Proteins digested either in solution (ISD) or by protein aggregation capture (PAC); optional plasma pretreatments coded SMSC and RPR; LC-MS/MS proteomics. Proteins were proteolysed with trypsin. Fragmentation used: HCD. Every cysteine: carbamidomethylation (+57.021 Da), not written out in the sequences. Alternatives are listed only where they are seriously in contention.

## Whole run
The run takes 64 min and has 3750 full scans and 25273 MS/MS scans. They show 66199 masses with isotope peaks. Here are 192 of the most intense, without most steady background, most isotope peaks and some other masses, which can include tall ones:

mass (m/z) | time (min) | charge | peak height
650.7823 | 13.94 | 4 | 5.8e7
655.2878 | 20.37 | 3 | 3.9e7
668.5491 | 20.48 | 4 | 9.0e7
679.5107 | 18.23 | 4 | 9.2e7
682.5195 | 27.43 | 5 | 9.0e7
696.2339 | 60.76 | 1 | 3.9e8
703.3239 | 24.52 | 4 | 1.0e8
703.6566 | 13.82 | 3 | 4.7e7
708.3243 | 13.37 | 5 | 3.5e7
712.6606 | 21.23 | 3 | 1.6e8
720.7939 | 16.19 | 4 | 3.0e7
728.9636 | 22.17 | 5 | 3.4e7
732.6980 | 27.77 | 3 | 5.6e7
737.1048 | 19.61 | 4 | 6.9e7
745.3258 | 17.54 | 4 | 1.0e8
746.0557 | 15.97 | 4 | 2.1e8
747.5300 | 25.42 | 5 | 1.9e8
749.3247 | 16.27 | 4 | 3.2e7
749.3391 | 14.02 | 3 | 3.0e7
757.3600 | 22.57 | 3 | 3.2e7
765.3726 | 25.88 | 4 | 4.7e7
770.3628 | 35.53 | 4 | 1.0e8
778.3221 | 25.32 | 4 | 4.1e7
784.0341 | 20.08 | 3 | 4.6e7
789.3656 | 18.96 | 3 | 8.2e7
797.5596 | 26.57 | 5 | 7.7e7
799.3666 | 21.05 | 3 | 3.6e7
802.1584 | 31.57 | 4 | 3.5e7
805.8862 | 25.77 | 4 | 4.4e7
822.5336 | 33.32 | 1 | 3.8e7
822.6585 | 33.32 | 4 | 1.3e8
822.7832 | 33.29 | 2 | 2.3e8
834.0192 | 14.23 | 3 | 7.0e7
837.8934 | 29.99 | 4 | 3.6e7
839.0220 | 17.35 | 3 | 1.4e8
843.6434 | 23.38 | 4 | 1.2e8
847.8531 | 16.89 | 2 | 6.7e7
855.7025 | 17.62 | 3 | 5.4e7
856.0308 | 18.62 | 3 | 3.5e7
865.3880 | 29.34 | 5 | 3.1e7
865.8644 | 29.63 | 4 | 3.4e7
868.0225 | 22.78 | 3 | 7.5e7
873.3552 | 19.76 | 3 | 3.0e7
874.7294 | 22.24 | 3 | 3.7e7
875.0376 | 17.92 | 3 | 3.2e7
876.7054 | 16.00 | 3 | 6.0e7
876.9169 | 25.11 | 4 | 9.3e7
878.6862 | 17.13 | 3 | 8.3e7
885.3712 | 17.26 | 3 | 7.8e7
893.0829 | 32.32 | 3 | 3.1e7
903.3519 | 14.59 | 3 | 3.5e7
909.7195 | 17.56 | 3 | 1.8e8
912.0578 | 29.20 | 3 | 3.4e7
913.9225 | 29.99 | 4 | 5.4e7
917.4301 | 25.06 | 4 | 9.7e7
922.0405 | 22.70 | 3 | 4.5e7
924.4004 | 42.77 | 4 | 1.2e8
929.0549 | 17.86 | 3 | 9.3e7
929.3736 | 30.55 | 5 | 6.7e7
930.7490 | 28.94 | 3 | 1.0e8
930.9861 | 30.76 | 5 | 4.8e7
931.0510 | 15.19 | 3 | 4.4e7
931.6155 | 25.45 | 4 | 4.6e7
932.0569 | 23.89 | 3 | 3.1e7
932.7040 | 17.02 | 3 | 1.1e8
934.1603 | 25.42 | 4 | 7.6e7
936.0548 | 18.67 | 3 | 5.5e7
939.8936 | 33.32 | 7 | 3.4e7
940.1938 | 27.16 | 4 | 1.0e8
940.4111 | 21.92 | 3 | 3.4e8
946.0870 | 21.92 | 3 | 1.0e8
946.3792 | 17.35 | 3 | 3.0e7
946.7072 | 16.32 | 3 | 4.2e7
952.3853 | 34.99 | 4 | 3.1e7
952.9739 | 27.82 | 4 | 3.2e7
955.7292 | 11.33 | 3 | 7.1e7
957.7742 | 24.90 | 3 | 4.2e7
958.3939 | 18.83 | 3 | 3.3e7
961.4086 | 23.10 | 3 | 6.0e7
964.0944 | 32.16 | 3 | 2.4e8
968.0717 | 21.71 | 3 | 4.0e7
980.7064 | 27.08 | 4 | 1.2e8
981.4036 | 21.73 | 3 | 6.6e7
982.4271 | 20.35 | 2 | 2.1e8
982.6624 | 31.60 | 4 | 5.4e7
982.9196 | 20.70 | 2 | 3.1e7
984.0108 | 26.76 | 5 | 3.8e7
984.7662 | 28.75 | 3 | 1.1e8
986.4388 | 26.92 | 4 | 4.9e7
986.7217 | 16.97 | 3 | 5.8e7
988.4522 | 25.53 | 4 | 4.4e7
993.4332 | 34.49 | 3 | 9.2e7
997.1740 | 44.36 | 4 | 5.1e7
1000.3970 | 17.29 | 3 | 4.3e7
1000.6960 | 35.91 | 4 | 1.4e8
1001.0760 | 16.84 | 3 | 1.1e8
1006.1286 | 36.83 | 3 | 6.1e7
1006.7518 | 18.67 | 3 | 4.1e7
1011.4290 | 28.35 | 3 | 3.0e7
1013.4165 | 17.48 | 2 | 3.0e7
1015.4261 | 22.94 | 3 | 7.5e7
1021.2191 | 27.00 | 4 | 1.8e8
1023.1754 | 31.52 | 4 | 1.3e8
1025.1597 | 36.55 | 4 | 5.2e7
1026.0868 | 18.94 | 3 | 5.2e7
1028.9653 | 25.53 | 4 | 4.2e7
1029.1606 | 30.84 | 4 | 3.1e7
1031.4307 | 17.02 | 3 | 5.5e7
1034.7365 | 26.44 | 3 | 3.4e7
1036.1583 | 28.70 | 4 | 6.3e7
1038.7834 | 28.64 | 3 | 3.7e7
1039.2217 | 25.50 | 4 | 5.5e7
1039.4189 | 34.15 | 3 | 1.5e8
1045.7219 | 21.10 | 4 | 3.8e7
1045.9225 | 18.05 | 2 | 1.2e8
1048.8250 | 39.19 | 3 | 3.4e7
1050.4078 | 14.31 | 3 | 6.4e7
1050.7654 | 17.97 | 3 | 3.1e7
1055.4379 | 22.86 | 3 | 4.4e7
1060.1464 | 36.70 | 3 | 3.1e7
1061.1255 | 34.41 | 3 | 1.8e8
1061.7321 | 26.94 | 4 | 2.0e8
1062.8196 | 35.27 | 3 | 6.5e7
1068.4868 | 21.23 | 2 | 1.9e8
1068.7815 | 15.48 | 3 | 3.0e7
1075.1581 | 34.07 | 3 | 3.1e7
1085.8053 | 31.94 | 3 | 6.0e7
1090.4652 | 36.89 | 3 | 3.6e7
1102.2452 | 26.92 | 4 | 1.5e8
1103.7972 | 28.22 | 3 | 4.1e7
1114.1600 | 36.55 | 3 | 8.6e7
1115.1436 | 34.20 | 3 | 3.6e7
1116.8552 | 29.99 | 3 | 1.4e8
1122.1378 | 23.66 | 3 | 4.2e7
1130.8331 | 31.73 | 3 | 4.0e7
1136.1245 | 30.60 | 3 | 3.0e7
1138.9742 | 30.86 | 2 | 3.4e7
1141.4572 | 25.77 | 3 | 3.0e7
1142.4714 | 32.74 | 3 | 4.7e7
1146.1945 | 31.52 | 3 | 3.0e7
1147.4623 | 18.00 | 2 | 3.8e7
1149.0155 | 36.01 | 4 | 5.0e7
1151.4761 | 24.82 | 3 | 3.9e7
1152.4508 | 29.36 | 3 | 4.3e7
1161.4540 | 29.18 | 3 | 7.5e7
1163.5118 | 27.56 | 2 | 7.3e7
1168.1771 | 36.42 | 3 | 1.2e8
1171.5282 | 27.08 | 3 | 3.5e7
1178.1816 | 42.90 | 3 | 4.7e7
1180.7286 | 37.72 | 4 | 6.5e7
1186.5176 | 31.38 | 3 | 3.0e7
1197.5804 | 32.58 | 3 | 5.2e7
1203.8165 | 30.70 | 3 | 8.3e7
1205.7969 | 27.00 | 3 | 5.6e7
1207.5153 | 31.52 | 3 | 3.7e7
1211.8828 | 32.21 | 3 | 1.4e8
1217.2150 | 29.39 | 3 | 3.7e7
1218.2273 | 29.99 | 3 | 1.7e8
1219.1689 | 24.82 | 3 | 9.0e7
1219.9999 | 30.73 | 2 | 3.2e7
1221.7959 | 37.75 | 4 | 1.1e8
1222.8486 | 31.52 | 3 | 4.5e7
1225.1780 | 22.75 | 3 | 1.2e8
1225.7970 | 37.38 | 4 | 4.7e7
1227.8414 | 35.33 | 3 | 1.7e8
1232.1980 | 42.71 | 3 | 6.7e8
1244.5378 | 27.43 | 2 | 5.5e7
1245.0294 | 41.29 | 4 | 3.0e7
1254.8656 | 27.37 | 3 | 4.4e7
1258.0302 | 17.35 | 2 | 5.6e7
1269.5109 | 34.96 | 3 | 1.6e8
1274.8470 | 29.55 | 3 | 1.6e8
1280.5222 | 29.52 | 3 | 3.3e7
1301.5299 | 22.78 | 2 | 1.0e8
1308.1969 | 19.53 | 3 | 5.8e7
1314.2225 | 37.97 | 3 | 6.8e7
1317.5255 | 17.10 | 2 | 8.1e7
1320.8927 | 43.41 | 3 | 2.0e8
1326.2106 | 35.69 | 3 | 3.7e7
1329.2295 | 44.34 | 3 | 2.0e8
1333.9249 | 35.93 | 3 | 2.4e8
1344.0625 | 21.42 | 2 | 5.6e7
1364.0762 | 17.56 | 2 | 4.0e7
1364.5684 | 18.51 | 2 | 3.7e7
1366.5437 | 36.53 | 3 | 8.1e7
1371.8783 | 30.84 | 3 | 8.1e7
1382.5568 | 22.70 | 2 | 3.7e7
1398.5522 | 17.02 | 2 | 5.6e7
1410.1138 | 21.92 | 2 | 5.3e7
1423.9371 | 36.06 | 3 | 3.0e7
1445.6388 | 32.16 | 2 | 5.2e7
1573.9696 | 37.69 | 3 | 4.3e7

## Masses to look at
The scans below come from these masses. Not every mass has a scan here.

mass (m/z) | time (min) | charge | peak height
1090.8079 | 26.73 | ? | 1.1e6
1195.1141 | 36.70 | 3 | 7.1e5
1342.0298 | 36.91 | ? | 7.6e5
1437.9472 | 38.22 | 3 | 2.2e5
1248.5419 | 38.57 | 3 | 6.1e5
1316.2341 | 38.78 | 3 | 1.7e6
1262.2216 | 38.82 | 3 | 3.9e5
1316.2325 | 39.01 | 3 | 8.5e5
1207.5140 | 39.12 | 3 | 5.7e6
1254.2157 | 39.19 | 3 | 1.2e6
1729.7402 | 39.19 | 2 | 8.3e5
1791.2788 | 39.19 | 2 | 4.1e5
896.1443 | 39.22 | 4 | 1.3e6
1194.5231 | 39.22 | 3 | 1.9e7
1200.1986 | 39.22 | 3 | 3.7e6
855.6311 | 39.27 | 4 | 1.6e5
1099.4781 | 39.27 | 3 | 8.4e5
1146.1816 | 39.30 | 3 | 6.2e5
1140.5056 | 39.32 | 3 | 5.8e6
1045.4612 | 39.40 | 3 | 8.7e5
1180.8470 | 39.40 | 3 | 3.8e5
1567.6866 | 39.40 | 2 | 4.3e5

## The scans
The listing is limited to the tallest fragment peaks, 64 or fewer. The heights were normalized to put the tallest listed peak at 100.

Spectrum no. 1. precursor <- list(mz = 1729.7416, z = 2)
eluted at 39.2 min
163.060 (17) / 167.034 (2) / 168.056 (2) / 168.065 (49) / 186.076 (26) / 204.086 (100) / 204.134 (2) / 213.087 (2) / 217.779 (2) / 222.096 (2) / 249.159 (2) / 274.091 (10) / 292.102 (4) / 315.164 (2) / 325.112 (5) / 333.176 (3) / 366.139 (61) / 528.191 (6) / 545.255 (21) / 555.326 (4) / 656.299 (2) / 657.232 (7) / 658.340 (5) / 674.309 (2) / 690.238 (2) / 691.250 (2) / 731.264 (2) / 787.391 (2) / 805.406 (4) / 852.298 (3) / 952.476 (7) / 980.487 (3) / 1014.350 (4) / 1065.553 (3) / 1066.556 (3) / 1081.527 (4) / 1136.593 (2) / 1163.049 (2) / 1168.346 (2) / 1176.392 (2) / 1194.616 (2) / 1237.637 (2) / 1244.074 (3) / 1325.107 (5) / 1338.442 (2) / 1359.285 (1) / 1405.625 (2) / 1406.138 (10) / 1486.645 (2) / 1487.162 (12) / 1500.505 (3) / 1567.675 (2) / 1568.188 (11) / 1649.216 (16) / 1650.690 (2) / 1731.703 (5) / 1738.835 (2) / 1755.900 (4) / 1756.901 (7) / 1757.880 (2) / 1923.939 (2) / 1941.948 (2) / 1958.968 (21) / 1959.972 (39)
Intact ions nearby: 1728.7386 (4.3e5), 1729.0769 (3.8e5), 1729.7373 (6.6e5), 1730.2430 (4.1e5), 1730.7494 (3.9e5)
Call: YLGNATAIFFLPDEGK plus an N-glycan near 1703 Da; its composition is open
How sure: 0.90
Labelled peaks: 204.13 [y2] | 333.18 [y3] | 545.26 [y5] | 658.34 [y6] | 805.41 [y7] | 952.48 [y8] | 1065.55 [y9] | 1136.59 [y10] | 1237.64 [y11] | 315.16 [y3-H2O] | 674.31 [b7-NH3] | 787.39 [b8-NH3] | 1081.53 [b10-NH3] | 1194.62 [b11-NH3] | 249.16 [a2] | 168.07 [HexNAc-2H2O] | 186.08 [HexNAc-H2O] | 204.09 [HexNAc] | 366.14 [HexHexNAc] | 528.19 [Hex2HexNAc] | 1755.90 [Y0] | 1958.97 [Y1] | 213.09 [internal-PD] | 1066.56 [y9+i] | 1756.90 [Y0+i] | 1959.97 [Y1+i]

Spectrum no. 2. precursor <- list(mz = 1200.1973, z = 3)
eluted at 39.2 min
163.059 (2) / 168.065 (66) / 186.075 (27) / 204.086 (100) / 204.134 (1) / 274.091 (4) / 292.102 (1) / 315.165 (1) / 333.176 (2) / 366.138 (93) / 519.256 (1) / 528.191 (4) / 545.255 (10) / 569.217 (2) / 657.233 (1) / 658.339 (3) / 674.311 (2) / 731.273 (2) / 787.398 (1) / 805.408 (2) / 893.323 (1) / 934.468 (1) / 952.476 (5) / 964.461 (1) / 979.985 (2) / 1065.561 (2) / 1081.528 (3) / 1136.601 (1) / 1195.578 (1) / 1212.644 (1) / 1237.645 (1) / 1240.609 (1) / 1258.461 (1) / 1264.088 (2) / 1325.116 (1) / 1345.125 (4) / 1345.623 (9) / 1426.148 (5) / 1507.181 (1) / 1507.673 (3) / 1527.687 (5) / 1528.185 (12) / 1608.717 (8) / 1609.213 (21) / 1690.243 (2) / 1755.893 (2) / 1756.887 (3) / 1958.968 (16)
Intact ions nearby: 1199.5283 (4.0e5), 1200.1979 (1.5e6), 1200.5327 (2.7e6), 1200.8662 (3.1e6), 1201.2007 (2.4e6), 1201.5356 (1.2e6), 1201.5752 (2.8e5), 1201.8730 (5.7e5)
Call: YLGNATAIFFLPDEGK with an N-glycan of about 1841 Da, composition not settled, taking the precursor as the M+2 isotope peak
How sure: 0.90
Labelled peaks: 204.13 [y2] | 333.18 [y3] | 545.26 [y5] | 658.34 [y6] | 805.41 [y7] | 952.48 [y8] | 1065.56 [y9] | 1136.60 [y10] | 1237.65 [y11] | 519.26 [b5] | 315.17 [y3-H2O] | 674.31 [b7-NH3] | 787.40 [b8-NH3] | 934.47 [b9-NH3] | 1081.53 [b10-NH3] | 168.07 [HexNAc-2H2O] | 186.08 [HexNAc-H2O] | 204.09 [HexNAc] | 274.09 [NeuAc-H2O] | 292.10 [NeuAc] | 366.14 [HexHexNAc] | 528.19 [Hex2HexNAc] | 657.23 [HexHexNAcNeuAc] | 979.99 [Y1²⁺] | 1755.89 [Y0] | 1958.97 [Y1] | 1756.89 [Y0+i]

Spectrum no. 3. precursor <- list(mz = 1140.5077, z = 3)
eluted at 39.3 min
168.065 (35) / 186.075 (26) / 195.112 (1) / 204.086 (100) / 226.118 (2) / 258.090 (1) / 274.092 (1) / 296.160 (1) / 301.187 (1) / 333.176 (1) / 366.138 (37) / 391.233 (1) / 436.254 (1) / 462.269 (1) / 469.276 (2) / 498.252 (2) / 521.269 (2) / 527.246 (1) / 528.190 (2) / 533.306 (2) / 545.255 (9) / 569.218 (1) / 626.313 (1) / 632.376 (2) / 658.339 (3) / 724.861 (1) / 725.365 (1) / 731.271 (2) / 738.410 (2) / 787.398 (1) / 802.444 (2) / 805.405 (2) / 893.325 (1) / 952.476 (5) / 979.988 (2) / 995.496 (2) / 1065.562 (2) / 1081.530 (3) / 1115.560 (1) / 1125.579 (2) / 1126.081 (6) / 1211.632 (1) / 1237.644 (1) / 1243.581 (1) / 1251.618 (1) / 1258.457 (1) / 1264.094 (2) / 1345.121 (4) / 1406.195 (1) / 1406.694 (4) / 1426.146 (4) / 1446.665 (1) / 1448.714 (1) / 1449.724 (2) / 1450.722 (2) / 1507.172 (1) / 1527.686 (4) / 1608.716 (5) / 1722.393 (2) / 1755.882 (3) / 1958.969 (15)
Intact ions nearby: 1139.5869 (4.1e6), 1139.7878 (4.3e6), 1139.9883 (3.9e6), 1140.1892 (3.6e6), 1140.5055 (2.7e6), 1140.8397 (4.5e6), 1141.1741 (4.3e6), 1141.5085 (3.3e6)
Call: YLGN[+1663.6082]ATAIFFLPDEGK
How sure: 0.90
Labelled peaks: 333.18 [y3] | 545.26 [y5] | 658.34 [y6] | 805.41 [y7] | 952.48 [y8] | 1065.56 [y9] | 1237.64 [y11] | 1211.63 [b11] | 527.25 [y5-H2O] | 787.40 [b8-NH3] | 1081.53 [b10-NH3] | 1406.69 [b13-NH3] | 168.07 [HexNAc-2H2O] | 186.08 [HexNAc-H2O] | 204.09 [HexNAc] | 366.14 [HexHexNAc] | 528.19 [Hex2HexNAc] | 979.99 [Y1²⁺] | 1243.58 [Y4²⁺] | 1755.88 [Y0] | 1958.97 [Y1]

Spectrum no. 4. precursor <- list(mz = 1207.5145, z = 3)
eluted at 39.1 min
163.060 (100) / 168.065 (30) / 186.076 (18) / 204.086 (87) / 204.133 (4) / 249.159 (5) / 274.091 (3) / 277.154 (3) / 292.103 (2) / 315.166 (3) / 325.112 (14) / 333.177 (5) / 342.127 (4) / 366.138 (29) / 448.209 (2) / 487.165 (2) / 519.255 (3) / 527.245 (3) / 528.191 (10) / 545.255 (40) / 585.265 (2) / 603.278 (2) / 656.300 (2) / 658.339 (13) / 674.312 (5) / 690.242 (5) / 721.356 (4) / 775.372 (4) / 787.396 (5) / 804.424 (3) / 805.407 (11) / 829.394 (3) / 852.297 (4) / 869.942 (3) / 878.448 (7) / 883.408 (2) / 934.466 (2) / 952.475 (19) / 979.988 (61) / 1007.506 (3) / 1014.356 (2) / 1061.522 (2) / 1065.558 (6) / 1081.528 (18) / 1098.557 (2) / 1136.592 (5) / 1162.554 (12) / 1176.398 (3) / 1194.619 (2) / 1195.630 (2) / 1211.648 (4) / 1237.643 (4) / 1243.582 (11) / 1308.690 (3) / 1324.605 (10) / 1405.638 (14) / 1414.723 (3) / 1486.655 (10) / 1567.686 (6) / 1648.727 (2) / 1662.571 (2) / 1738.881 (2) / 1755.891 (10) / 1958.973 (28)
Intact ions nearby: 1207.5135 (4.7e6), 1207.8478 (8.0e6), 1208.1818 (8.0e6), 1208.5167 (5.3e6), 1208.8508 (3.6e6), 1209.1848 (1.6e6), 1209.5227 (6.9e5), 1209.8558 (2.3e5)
Call: YLGNATAIFFLPDEGK with an N-glycan of about 1865 Da, composition not settled
How sure: 0.90
Labelled peaks: 204.13 [y2] | 333.18 [y3] | 545.26 [y5] | 658.34 [y6] | 805.41 [y7] | 952.48 [y8] | 1065.56 [y9] | 1136.59 [y10] | 1237.64 [y11] | 277.15 [b2] | 519.26 [b5] | 804.42 [b8] | 1098.56 [b10] | 1211.65 [b11] | 1308.69 [b12] | 315.17 [y3-H2O] | 527.25 [y5-H2O] | 603.28 [b6-NH3] | 674.31 [b7-NH3] | 787.40 [b8-NH3] | 934.47 [b9-NH3] | 1081.53 [b10-NH3] | 1194.62 [b11-NH3] | 249.16 [a2] | 168.07 [HexNAc-2H2O] | 186.08 [HexNAc-H2O] | 204.09 [HexNAc] | 366.14 [HexHexNAc] | 528.19 [Hex2HexNAc] | 721.36 [Y2³⁺] | 775.37 [Y3³⁺] | 829.39 [Y4³⁺] | 878.45 [Y0²⁺] | 883.41 [Y5³⁺] | 979.99 [Y1²⁺] | 1162.55 [Y3²⁺] | 1243.58 [Y4²⁺] | 1324.61 [Y5²⁺] | 1755.89 [Y0] | 1958.97 [Y1] | 342.13 [internal-PDE] | 1195.63 [b11-NH3+i]

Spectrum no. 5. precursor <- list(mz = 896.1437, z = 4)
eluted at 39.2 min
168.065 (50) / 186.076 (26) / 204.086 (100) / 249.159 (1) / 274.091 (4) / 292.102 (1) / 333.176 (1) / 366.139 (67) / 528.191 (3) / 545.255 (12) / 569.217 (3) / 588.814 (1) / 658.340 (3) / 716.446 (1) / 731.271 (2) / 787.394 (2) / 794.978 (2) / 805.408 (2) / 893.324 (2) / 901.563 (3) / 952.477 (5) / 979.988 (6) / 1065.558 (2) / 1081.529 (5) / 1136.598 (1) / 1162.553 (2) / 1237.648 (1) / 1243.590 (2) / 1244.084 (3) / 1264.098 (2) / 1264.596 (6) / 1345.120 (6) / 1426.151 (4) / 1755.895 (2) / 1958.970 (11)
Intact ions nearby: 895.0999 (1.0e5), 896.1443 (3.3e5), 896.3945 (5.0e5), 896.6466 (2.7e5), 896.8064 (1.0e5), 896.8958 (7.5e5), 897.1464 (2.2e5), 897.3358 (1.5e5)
Call: YLGNATAIFFLPDEGK carrying about 1826 Da of N-glycan of unsettled composition
How sure: 0.90
Labelled peaks: 333.18 [y3] | 545.26 [y5] | 658.34 [y6] | 805.41 [y7] | 952.48 [y8] | 1065.56 [y9] | 1136.60 [y10] | 1237.65 [y11] | 787.39 [b8-NH3] | 1081.53 [b10-NH3] | 249.16 [a2] | 168.07 [HexNAc-2H2O] | 186.08 [HexNAc-H2O] | 204.09 [HexNAc] | 366.14 [HexHexNAc] | 528.19 [Hex2HexNAc] | 979.99 [Y1²⁺] | 1162.55 [Y3²⁺] | 1243.59 [Y4²⁺] | 1755.90 [Y0] | 1958.97 [Y1] | 1244.08 [Y4²⁺+i]

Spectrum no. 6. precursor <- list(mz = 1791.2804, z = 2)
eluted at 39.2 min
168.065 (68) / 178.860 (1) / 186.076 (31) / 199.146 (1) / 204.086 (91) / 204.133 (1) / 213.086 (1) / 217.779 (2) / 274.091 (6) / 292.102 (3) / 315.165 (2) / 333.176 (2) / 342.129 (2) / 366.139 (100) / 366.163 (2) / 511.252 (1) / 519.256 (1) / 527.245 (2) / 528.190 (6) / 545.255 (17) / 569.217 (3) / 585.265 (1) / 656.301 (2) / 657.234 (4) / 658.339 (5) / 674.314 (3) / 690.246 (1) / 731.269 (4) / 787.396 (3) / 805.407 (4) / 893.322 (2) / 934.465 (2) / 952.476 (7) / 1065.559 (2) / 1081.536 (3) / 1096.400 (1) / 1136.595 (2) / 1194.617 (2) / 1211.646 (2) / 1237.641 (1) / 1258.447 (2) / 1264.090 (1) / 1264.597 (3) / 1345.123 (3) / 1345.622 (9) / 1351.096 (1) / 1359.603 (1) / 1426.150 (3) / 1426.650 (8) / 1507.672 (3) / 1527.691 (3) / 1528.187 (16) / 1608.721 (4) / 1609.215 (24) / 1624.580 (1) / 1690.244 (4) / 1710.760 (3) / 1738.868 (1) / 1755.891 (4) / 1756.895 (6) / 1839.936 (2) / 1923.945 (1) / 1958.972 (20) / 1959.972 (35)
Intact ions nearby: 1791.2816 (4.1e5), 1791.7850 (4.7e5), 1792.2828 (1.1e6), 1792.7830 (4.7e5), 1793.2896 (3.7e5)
Call: YLGNATAIFFLPDEGK with an N-glycan of about 1826 Da, composition not settled
How sure: 0.90
Labelled peaks: 204.13 [y2] | 333.18 [y3] | 545.26 [y5] | 658.34 [y6] | 805.41 [y7] | 952.48 [y8] | 1065.56 [y9] | 1136.60 [y10] | 1237.64 [y11] | 519.26 [b5] | 1211.65 [b11] | 315.17 [y3-H2O] | 527.25 [y5-H2O] | 674.31 [b7-NH3] | 787.40 [b8-NH3] | 934.47 [b9-NH3] | 1081.54 [b10-NH3] | 1194.62 [b11-NH3] | 168.07 [HexNAc-2H2O] | 186.08 [HexNAc-H2O] | 204.09 [HexNAc] | 366.14 [HexHexNAc] | 528.19 [Hex2HexNAc] | 1755.89 [Y0] | 1958.97 [Y1] | 213.09 [internal-PD] | 342.13 [internal-PDE] | 1756.90 [Y0+i] | 1959.97 [Y1+i]

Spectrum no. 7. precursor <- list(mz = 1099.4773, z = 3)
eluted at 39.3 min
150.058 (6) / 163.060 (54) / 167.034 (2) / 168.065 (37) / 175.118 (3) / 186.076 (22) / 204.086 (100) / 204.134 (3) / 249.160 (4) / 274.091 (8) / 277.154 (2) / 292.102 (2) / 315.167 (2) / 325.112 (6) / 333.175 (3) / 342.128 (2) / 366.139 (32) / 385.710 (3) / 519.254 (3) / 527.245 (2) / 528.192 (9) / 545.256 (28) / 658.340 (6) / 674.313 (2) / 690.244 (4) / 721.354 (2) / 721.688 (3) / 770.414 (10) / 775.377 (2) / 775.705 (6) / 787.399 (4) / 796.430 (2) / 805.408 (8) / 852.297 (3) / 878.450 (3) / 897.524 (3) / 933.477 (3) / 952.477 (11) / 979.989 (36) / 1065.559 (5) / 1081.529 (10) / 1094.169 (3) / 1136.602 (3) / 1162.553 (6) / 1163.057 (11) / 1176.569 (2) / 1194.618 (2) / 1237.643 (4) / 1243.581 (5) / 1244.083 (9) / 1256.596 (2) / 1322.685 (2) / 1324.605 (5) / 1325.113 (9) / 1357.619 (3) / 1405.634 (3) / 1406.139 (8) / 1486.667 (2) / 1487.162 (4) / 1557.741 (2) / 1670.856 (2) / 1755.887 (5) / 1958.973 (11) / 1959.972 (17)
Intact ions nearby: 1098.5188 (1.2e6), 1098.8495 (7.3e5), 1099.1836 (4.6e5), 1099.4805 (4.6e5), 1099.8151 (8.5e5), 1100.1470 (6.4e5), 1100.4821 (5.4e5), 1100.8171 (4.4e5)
Call: YLGNATAIFFLPDEGK plus an N-glycan near 1541 Da; its composition is open
How sure: 0.90
Labelled peaks: 204.13 [y2] | 333.18 [y3] | 545.26 [y5] | 658.34 [y6] | 805.41 [y7] | 952.48 [y8] | 1065.56 [y9] | 1136.60 [y10] | 1237.64 [y11] | 277.15 [b2] | 519.25 [b5] | 315.17 [y3-H2O] | 527.25 [y5-H2O] | 674.31 [b7-NH3] | 787.40 [b8-NH3] | 933.48 [b9-H2O] | 1081.53 [b10-NH3] | 1194.62 [b11-NH3] | 249.16 [a2] | 168.07 [HexNAc-2H2O] | 186.08 [HexNAc-H2O] | 204.09 [HexNAc] | 366.14 [HexHexNAc] | 528.19 [Hex2HexNAc] | 721.35 [Y2³⁺] | 775.38 [Y3³⁺] | 878.45 [Y0²⁺] | 979.99 [Y1²⁺] | 1162.55 [Y3²⁺] | 1243.58 [Y4²⁺] | 1324.61 [Y5²⁺] | 1755.89 [Y0] | 1958.97 [Y1] | 342.13 [internal-PDE] | 721.69 [Y2³⁺+i] | 1163.06 [Y3²⁺+i] | 1244.08 [Y4²⁺+i] | 1325.11 [Y5²⁺+i] | 1959.97 [Y1+i]

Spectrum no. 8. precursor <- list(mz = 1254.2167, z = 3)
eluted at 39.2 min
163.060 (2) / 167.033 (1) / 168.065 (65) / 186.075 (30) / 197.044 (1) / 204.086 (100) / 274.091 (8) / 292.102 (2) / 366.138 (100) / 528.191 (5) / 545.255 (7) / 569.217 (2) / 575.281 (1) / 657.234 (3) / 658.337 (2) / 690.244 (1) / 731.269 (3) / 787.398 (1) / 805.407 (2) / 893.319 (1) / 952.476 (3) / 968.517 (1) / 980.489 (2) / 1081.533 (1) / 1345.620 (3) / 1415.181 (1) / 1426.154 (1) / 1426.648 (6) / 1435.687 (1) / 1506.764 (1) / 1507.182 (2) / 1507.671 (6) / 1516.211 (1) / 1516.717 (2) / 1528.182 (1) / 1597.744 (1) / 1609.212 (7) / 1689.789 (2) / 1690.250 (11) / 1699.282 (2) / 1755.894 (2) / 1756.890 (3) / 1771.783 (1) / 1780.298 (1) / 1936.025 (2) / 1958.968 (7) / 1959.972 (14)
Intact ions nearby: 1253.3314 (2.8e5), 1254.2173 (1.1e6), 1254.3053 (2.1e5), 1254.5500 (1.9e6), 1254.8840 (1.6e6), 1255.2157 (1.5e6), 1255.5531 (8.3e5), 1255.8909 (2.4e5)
Call: YLGNATAIFFLPDEGK, glycosylated (about 2003 Da of glycan, composition uncertain), taking the precursor as the M+2 isotope peak
How sure: 0.90
Labelled peaks: 545.26 [y5] | 658.34 [y6] | 805.41 [y7] | 952.48 [y8] | 787.40 [b8-NH3] | 1081.53 [b10-NH3] | 168.07 [HexNAc-2H2O] | 186.08 [HexNAc-H2O] | 204.09 [HexNAc] | 274.09 [NeuAc-H2O] | 292.10 [NeuAc] | 366.14 [HexHexNAc] | 528.19 [Hex2HexNAc] | 657.23 [HexHexNAcNeuAc] | 1755.89 [Y0] | 1958.97 [Y1] | 1756.89 [Y0+i] | 1959.97 [Y1+i]

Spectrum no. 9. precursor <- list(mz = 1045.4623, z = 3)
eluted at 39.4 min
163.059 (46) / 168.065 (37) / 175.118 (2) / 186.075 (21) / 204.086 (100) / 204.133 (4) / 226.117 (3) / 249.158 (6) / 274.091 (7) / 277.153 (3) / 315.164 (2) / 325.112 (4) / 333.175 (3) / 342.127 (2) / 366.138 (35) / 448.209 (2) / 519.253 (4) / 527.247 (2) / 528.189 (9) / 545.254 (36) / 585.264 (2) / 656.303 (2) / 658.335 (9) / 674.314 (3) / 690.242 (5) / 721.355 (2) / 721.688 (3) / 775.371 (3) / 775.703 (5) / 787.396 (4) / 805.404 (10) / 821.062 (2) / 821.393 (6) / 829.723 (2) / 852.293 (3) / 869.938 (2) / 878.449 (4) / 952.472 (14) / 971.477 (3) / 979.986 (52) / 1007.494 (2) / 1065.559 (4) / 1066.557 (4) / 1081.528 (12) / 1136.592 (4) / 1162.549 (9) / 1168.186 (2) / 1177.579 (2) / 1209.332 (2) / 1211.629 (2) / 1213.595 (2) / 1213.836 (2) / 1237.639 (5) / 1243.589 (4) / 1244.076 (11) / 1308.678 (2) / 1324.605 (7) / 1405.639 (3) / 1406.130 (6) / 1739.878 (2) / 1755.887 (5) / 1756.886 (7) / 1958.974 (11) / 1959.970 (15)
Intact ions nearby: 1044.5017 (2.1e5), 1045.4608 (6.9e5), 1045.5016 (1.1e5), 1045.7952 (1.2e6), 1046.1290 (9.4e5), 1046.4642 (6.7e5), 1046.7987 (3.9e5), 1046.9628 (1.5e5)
Call: YLGNATAIFFLPDEGK plus an N-glycan near 1378 Da; its composition is open
How sure: 0.90
Labelled peaks: 204.13 [y2] | 333.18 [y3] | 545.25 [y5] | 658.34 [y6] | 805.40 [y7] | 952.47 [y8] | 1065.56 [y9] | 1136.59 [y10] | 1237.64 [y11] | 277.15 [b2] | 519.25 [b5] | 1211.63 [b11] | 315.16 [y3-H2O] | 527.25 [y5-H2O] | 674.31 [b7-NH3] | 787.40 [b8-NH3] | 1081.53 [b10-NH3] | 249.16 [a2] | 168.07 [HexNAc-2H2O] | 186.08 [HexNAc-H2O] | 204.09 [HexNAc] | 366.14 [HexHexNAc] | 528.19 [Hex2HexNAc] | 721.36 [Y2³⁺] | 775.37 [Y3³⁺] | 878.45 [Y0²⁺] | 979.99 [Y1²⁺] | 1162.55 [Y3²⁺] | 1324.61 [Y5²⁺] | 1755.89 [Y0] | 1958.97 [Y1] | 342.13 [internal-PDE] | 721.69 [Y2³⁺+i] | 775.70 [Y3³⁺+i] | 1066.56 [y9+i] | 1756.89 [Y0+i] | 1959.97 [Y1+i]

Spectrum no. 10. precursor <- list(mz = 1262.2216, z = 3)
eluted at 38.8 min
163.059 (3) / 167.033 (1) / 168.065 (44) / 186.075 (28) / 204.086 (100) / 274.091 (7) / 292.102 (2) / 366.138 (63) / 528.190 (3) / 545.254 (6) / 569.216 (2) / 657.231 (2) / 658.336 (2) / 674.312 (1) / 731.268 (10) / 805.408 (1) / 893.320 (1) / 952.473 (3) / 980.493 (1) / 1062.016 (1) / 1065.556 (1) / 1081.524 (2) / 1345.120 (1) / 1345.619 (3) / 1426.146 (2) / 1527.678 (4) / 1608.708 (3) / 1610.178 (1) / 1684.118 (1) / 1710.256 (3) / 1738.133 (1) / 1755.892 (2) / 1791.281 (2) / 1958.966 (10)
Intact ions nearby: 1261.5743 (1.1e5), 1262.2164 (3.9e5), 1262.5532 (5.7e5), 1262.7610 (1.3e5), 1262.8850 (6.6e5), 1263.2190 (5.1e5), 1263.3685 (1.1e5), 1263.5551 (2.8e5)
Call: YLGNATAIFFLPDEGK plus an N-glycan near 2029 Da; its composition is open
How sure: 0.90
Labelled peaks: 545.25 [y5] | 658.34 [y6] | 805.41 [y7] | 952.47 [y8] | 1065.56 [y9] | 674.31 [b7-NH3] | 1081.52 [b10-NH3] | 168.07 [HexNAc-2H2O] | 186.08 [HexNAc-H2O] | 204.09 [HexNAc] | 366.14 [HexHexNAc] | 528.19 [Hex2HexNAc] | 1755.89 [Y0] | 1958.97 [Y1]

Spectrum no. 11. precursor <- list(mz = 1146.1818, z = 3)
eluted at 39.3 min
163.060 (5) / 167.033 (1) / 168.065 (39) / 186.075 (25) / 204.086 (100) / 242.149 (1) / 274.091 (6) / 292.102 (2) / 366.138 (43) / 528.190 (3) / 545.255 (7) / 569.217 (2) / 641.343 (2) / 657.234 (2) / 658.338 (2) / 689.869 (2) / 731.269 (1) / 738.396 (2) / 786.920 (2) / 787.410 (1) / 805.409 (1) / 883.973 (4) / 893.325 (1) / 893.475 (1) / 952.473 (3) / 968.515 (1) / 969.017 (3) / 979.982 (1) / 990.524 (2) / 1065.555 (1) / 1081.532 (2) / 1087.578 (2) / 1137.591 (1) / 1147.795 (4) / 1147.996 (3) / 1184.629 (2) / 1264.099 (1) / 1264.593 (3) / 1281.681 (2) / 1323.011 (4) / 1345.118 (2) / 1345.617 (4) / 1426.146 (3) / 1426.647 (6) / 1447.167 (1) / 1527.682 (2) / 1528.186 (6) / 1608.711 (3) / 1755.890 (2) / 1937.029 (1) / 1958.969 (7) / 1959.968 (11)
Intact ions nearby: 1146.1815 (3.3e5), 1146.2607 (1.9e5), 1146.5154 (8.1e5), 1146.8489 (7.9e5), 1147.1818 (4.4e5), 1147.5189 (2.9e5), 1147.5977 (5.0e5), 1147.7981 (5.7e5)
Call: YLGNATAIFFLPDEGK carrying about 1679 Da of N-glycan of unsettled composition, taking the precursor as the M+2 isotope peak
How sure: 0.90
Labelled peaks: 545.26 [y5] | 658.34 [y6] | 805.41 [y7] | 952.47 [y8] | 1065.56 [y9] | 1081.53 [b10-NH3] | 168.07 [HexNAc-2H2O] | 186.08 [HexNAc-H2O] | 204.09 [HexNAc] | 274.09 [NeuAc-H2O] | 292.10 [NeuAc] | 366.14 [HexHexNAc] | 528.19 [Hex2HexNAc] | 657.23 [HexHexNAcNeuAc] | 979.98 [Y1²⁺] | 1755.89 [Y0] | 1958.97 [Y1] | 1959.97 [Y1+i]

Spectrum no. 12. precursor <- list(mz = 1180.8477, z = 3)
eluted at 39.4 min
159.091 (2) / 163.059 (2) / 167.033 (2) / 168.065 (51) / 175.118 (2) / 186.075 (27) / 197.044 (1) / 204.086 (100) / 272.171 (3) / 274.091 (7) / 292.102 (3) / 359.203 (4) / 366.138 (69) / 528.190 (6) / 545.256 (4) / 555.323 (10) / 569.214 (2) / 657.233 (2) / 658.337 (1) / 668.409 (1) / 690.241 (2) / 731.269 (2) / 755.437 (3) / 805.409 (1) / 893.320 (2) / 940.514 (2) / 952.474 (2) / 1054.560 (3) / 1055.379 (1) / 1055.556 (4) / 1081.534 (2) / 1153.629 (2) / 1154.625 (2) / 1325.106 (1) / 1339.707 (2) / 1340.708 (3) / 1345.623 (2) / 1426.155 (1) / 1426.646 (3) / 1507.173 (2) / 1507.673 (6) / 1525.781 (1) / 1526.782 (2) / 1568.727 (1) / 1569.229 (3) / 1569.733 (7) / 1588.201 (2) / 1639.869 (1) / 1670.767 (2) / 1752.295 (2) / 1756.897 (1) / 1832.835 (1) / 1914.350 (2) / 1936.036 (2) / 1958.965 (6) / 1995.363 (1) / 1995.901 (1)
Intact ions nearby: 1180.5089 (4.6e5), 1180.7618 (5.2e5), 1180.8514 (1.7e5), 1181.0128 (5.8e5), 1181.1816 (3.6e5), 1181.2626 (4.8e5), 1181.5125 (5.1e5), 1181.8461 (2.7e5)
Call: unidentified

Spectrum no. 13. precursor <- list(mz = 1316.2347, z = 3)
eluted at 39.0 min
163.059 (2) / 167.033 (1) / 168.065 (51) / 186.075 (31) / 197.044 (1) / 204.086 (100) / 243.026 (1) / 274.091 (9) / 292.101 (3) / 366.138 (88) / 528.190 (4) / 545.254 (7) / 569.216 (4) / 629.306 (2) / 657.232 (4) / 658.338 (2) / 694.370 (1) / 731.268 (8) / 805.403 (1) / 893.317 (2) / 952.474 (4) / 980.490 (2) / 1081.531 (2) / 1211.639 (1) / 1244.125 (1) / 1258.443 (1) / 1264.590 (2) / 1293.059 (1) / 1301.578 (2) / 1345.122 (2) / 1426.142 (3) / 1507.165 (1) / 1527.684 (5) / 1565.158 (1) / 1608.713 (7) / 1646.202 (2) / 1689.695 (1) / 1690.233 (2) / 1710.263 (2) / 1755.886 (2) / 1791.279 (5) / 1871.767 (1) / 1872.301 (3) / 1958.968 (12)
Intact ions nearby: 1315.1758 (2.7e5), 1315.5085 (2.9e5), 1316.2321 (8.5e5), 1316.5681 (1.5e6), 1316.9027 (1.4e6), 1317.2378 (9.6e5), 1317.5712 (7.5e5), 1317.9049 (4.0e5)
Call: YLGNATAIFFLPDEGK plus an N-glycan near 2191 Da; its composition is open
How sure: 0.90
Labelled peaks: 545.25 [y5] | 658.34 [y6] | 805.40 [y7] | 952.47 [y8] | 1211.64 [b11] | 1081.53 [b10-NH3] | 168.07 [HexNAc-2H2O] | 186.08 [HexNAc-H2O] | 204.09 [HexNAc] | 366.14 [HexHexNAc] | 528.19 [Hex2HexNAc] | 1755.89 [Y0] | 1958.97 [Y1]

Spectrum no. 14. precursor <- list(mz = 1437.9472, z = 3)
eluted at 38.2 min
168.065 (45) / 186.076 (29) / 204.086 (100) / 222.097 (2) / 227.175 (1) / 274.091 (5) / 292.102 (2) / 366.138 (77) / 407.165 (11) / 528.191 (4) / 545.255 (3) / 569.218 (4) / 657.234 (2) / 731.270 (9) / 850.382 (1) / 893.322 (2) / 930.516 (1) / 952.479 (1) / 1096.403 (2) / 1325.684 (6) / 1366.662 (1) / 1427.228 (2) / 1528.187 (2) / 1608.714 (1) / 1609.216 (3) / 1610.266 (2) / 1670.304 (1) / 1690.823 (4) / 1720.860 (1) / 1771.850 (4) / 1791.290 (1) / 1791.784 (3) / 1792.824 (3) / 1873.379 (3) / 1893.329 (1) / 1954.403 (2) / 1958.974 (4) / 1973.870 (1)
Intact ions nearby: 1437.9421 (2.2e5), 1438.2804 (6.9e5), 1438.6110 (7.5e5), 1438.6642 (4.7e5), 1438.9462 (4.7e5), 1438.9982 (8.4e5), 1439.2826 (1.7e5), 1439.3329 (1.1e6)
Call: no confident match

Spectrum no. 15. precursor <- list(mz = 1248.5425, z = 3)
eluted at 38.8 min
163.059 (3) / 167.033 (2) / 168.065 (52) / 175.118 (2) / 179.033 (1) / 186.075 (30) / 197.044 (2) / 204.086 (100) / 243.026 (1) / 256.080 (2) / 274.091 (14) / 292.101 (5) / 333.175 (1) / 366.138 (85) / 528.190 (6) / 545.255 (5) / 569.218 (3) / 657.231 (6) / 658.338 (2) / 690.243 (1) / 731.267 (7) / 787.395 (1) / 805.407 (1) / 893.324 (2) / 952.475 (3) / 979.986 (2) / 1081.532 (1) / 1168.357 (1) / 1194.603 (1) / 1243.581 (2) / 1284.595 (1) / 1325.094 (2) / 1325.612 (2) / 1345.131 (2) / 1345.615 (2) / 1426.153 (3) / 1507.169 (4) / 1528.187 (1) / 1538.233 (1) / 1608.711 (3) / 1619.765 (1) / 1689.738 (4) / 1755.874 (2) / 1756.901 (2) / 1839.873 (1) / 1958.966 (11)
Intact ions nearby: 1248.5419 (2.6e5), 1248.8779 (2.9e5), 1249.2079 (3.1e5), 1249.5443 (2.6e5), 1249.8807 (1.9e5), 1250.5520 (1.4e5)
Call: YLGNATAIFFLPDEGK, glycosylated (about 1988 Da of glycan, composition uncertain)
How sure: 0.90
Labelled peaks: 333.18 [y3] | 545.26 [y5] | 658.34 [y6] | 805.41 [y7] | 952.48 [y8] | 787.40 [b8-NH3] | 1081.53 [b10-NH3] | 168.07 [HexNAc-2H2O] | 186.08 [HexNAc-H2O] | 204.09 [HexNAc] | 366.14 [HexHexNAc] | 528.19 [Hex2HexNAc] | 979.99 [Y1²⁺] | 1243.58 [Y4²⁺] | 1755.87 [Y0] | 1958.97 [Y1]

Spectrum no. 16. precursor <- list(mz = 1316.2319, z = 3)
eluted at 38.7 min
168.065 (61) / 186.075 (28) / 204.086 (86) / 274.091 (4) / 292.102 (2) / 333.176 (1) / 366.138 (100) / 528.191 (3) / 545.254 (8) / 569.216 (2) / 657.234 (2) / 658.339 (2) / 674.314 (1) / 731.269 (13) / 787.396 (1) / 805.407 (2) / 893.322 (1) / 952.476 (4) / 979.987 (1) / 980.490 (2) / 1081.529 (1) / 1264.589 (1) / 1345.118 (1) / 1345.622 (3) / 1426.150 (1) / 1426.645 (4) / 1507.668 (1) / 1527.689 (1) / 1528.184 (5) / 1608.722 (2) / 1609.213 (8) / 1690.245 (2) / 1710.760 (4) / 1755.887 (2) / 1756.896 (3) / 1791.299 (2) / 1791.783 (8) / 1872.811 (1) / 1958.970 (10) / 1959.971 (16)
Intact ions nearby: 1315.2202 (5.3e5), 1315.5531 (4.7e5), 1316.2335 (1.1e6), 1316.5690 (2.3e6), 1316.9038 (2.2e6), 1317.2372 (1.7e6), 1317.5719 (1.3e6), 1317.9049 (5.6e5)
Call: YLGNATAIFFLPDEGK plus an N-glycan near 2191 Da; its composition is open
How sure: 0.90
Labelled peaks: 333.18 [y3] | 545.25 [y5] | 658.34 [y6] | 805.41 [y7] | 952.48 [y8] | 674.31 [b7-NH3] | 787.40 [b8-NH3] | 1081.53 [b10-NH3] | 168.07 [HexNAc-2H2O] | 186.08 [HexNAc-H2O] | 204.09 [HexNAc] | 366.14 [HexHexNAc] | 528.19 [Hex2HexNAc] | 979.99 [Y1²⁺] | 1755.89 [Y0] | 1958.97 [Y1] | 980.49 [Y1²⁺+i] | 1756.90 [Y0+i] | 1959.97 [Y1+i]

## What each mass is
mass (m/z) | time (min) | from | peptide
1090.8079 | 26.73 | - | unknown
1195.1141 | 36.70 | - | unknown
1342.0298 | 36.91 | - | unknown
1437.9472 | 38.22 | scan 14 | unknown
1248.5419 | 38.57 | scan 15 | YLGNATAIFFLPDEGK, glycosylated (about 1988 Da of glycan, composition uncertain)
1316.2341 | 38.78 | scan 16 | YLGNATAIFFLPDEGK with an N-glycan of about 2191 Da, composition not settled
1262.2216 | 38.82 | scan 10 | YLGNATAIFFLPDEGK plus an N-glycan near 2029 Da; its composition is open
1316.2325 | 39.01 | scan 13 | YLGNATAIFFLPDEGK, glycosylated (about 2191 Da of glycan, composition uncertain)
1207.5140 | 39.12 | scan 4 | YLGNATAIFFLPDEGK carrying about 1865 Da of N-glycan of unsettled composition
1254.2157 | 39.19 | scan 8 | YLGNATAIFFLPDEGK carrying about 2003 Da of N-glycan of unsettled composition, taking the precursor as the M+2 isotope peak
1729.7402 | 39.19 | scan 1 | YLGNATAIFFLPDEGK plus an N-glycan near 1703 Da; its composition is open
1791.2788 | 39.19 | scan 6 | YLGNATAIFFLPDEGK carrying about 1826 Da of N-glycan of unsettled composition
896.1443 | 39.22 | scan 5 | YLGNATAIFFLPDEGK carrying about 1826 Da of N-glycan of unsettled composition
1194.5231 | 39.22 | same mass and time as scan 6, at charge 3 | YLGNATAIFFLPDEGK plus an N-glycan near 1826 Da; its composition is open
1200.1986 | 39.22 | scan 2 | YLGNATAIFFLPDEGK with an N-glycan of about 1841 Da, composition not settled, taking the precursor as the M+2 isotope peak
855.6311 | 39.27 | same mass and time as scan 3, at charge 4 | YLGN[+1663.6082]ATAIFFLPDEGK
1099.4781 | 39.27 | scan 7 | YLGNATAIFFLPDEGK carrying about 1541 Da of N-glycan of unsettled composition
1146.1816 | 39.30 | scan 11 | YLGNATAIFFLPDEGK, glycosylated (about 1679 Da of glycan, composition uncertain), taking the precursor as the M+2 isotope peak
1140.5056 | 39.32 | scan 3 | YLGN[+1663.6082]ATAIFFLPDEGK
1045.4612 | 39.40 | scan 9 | YLGNATAIFFLPDEGK with an N-glycan of about 1378 Da, composition not settled
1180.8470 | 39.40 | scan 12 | unknown
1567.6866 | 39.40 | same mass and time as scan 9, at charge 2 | YLGNATAIFFLPDEGK plus an N-glycan near 1378 Da; its composition is open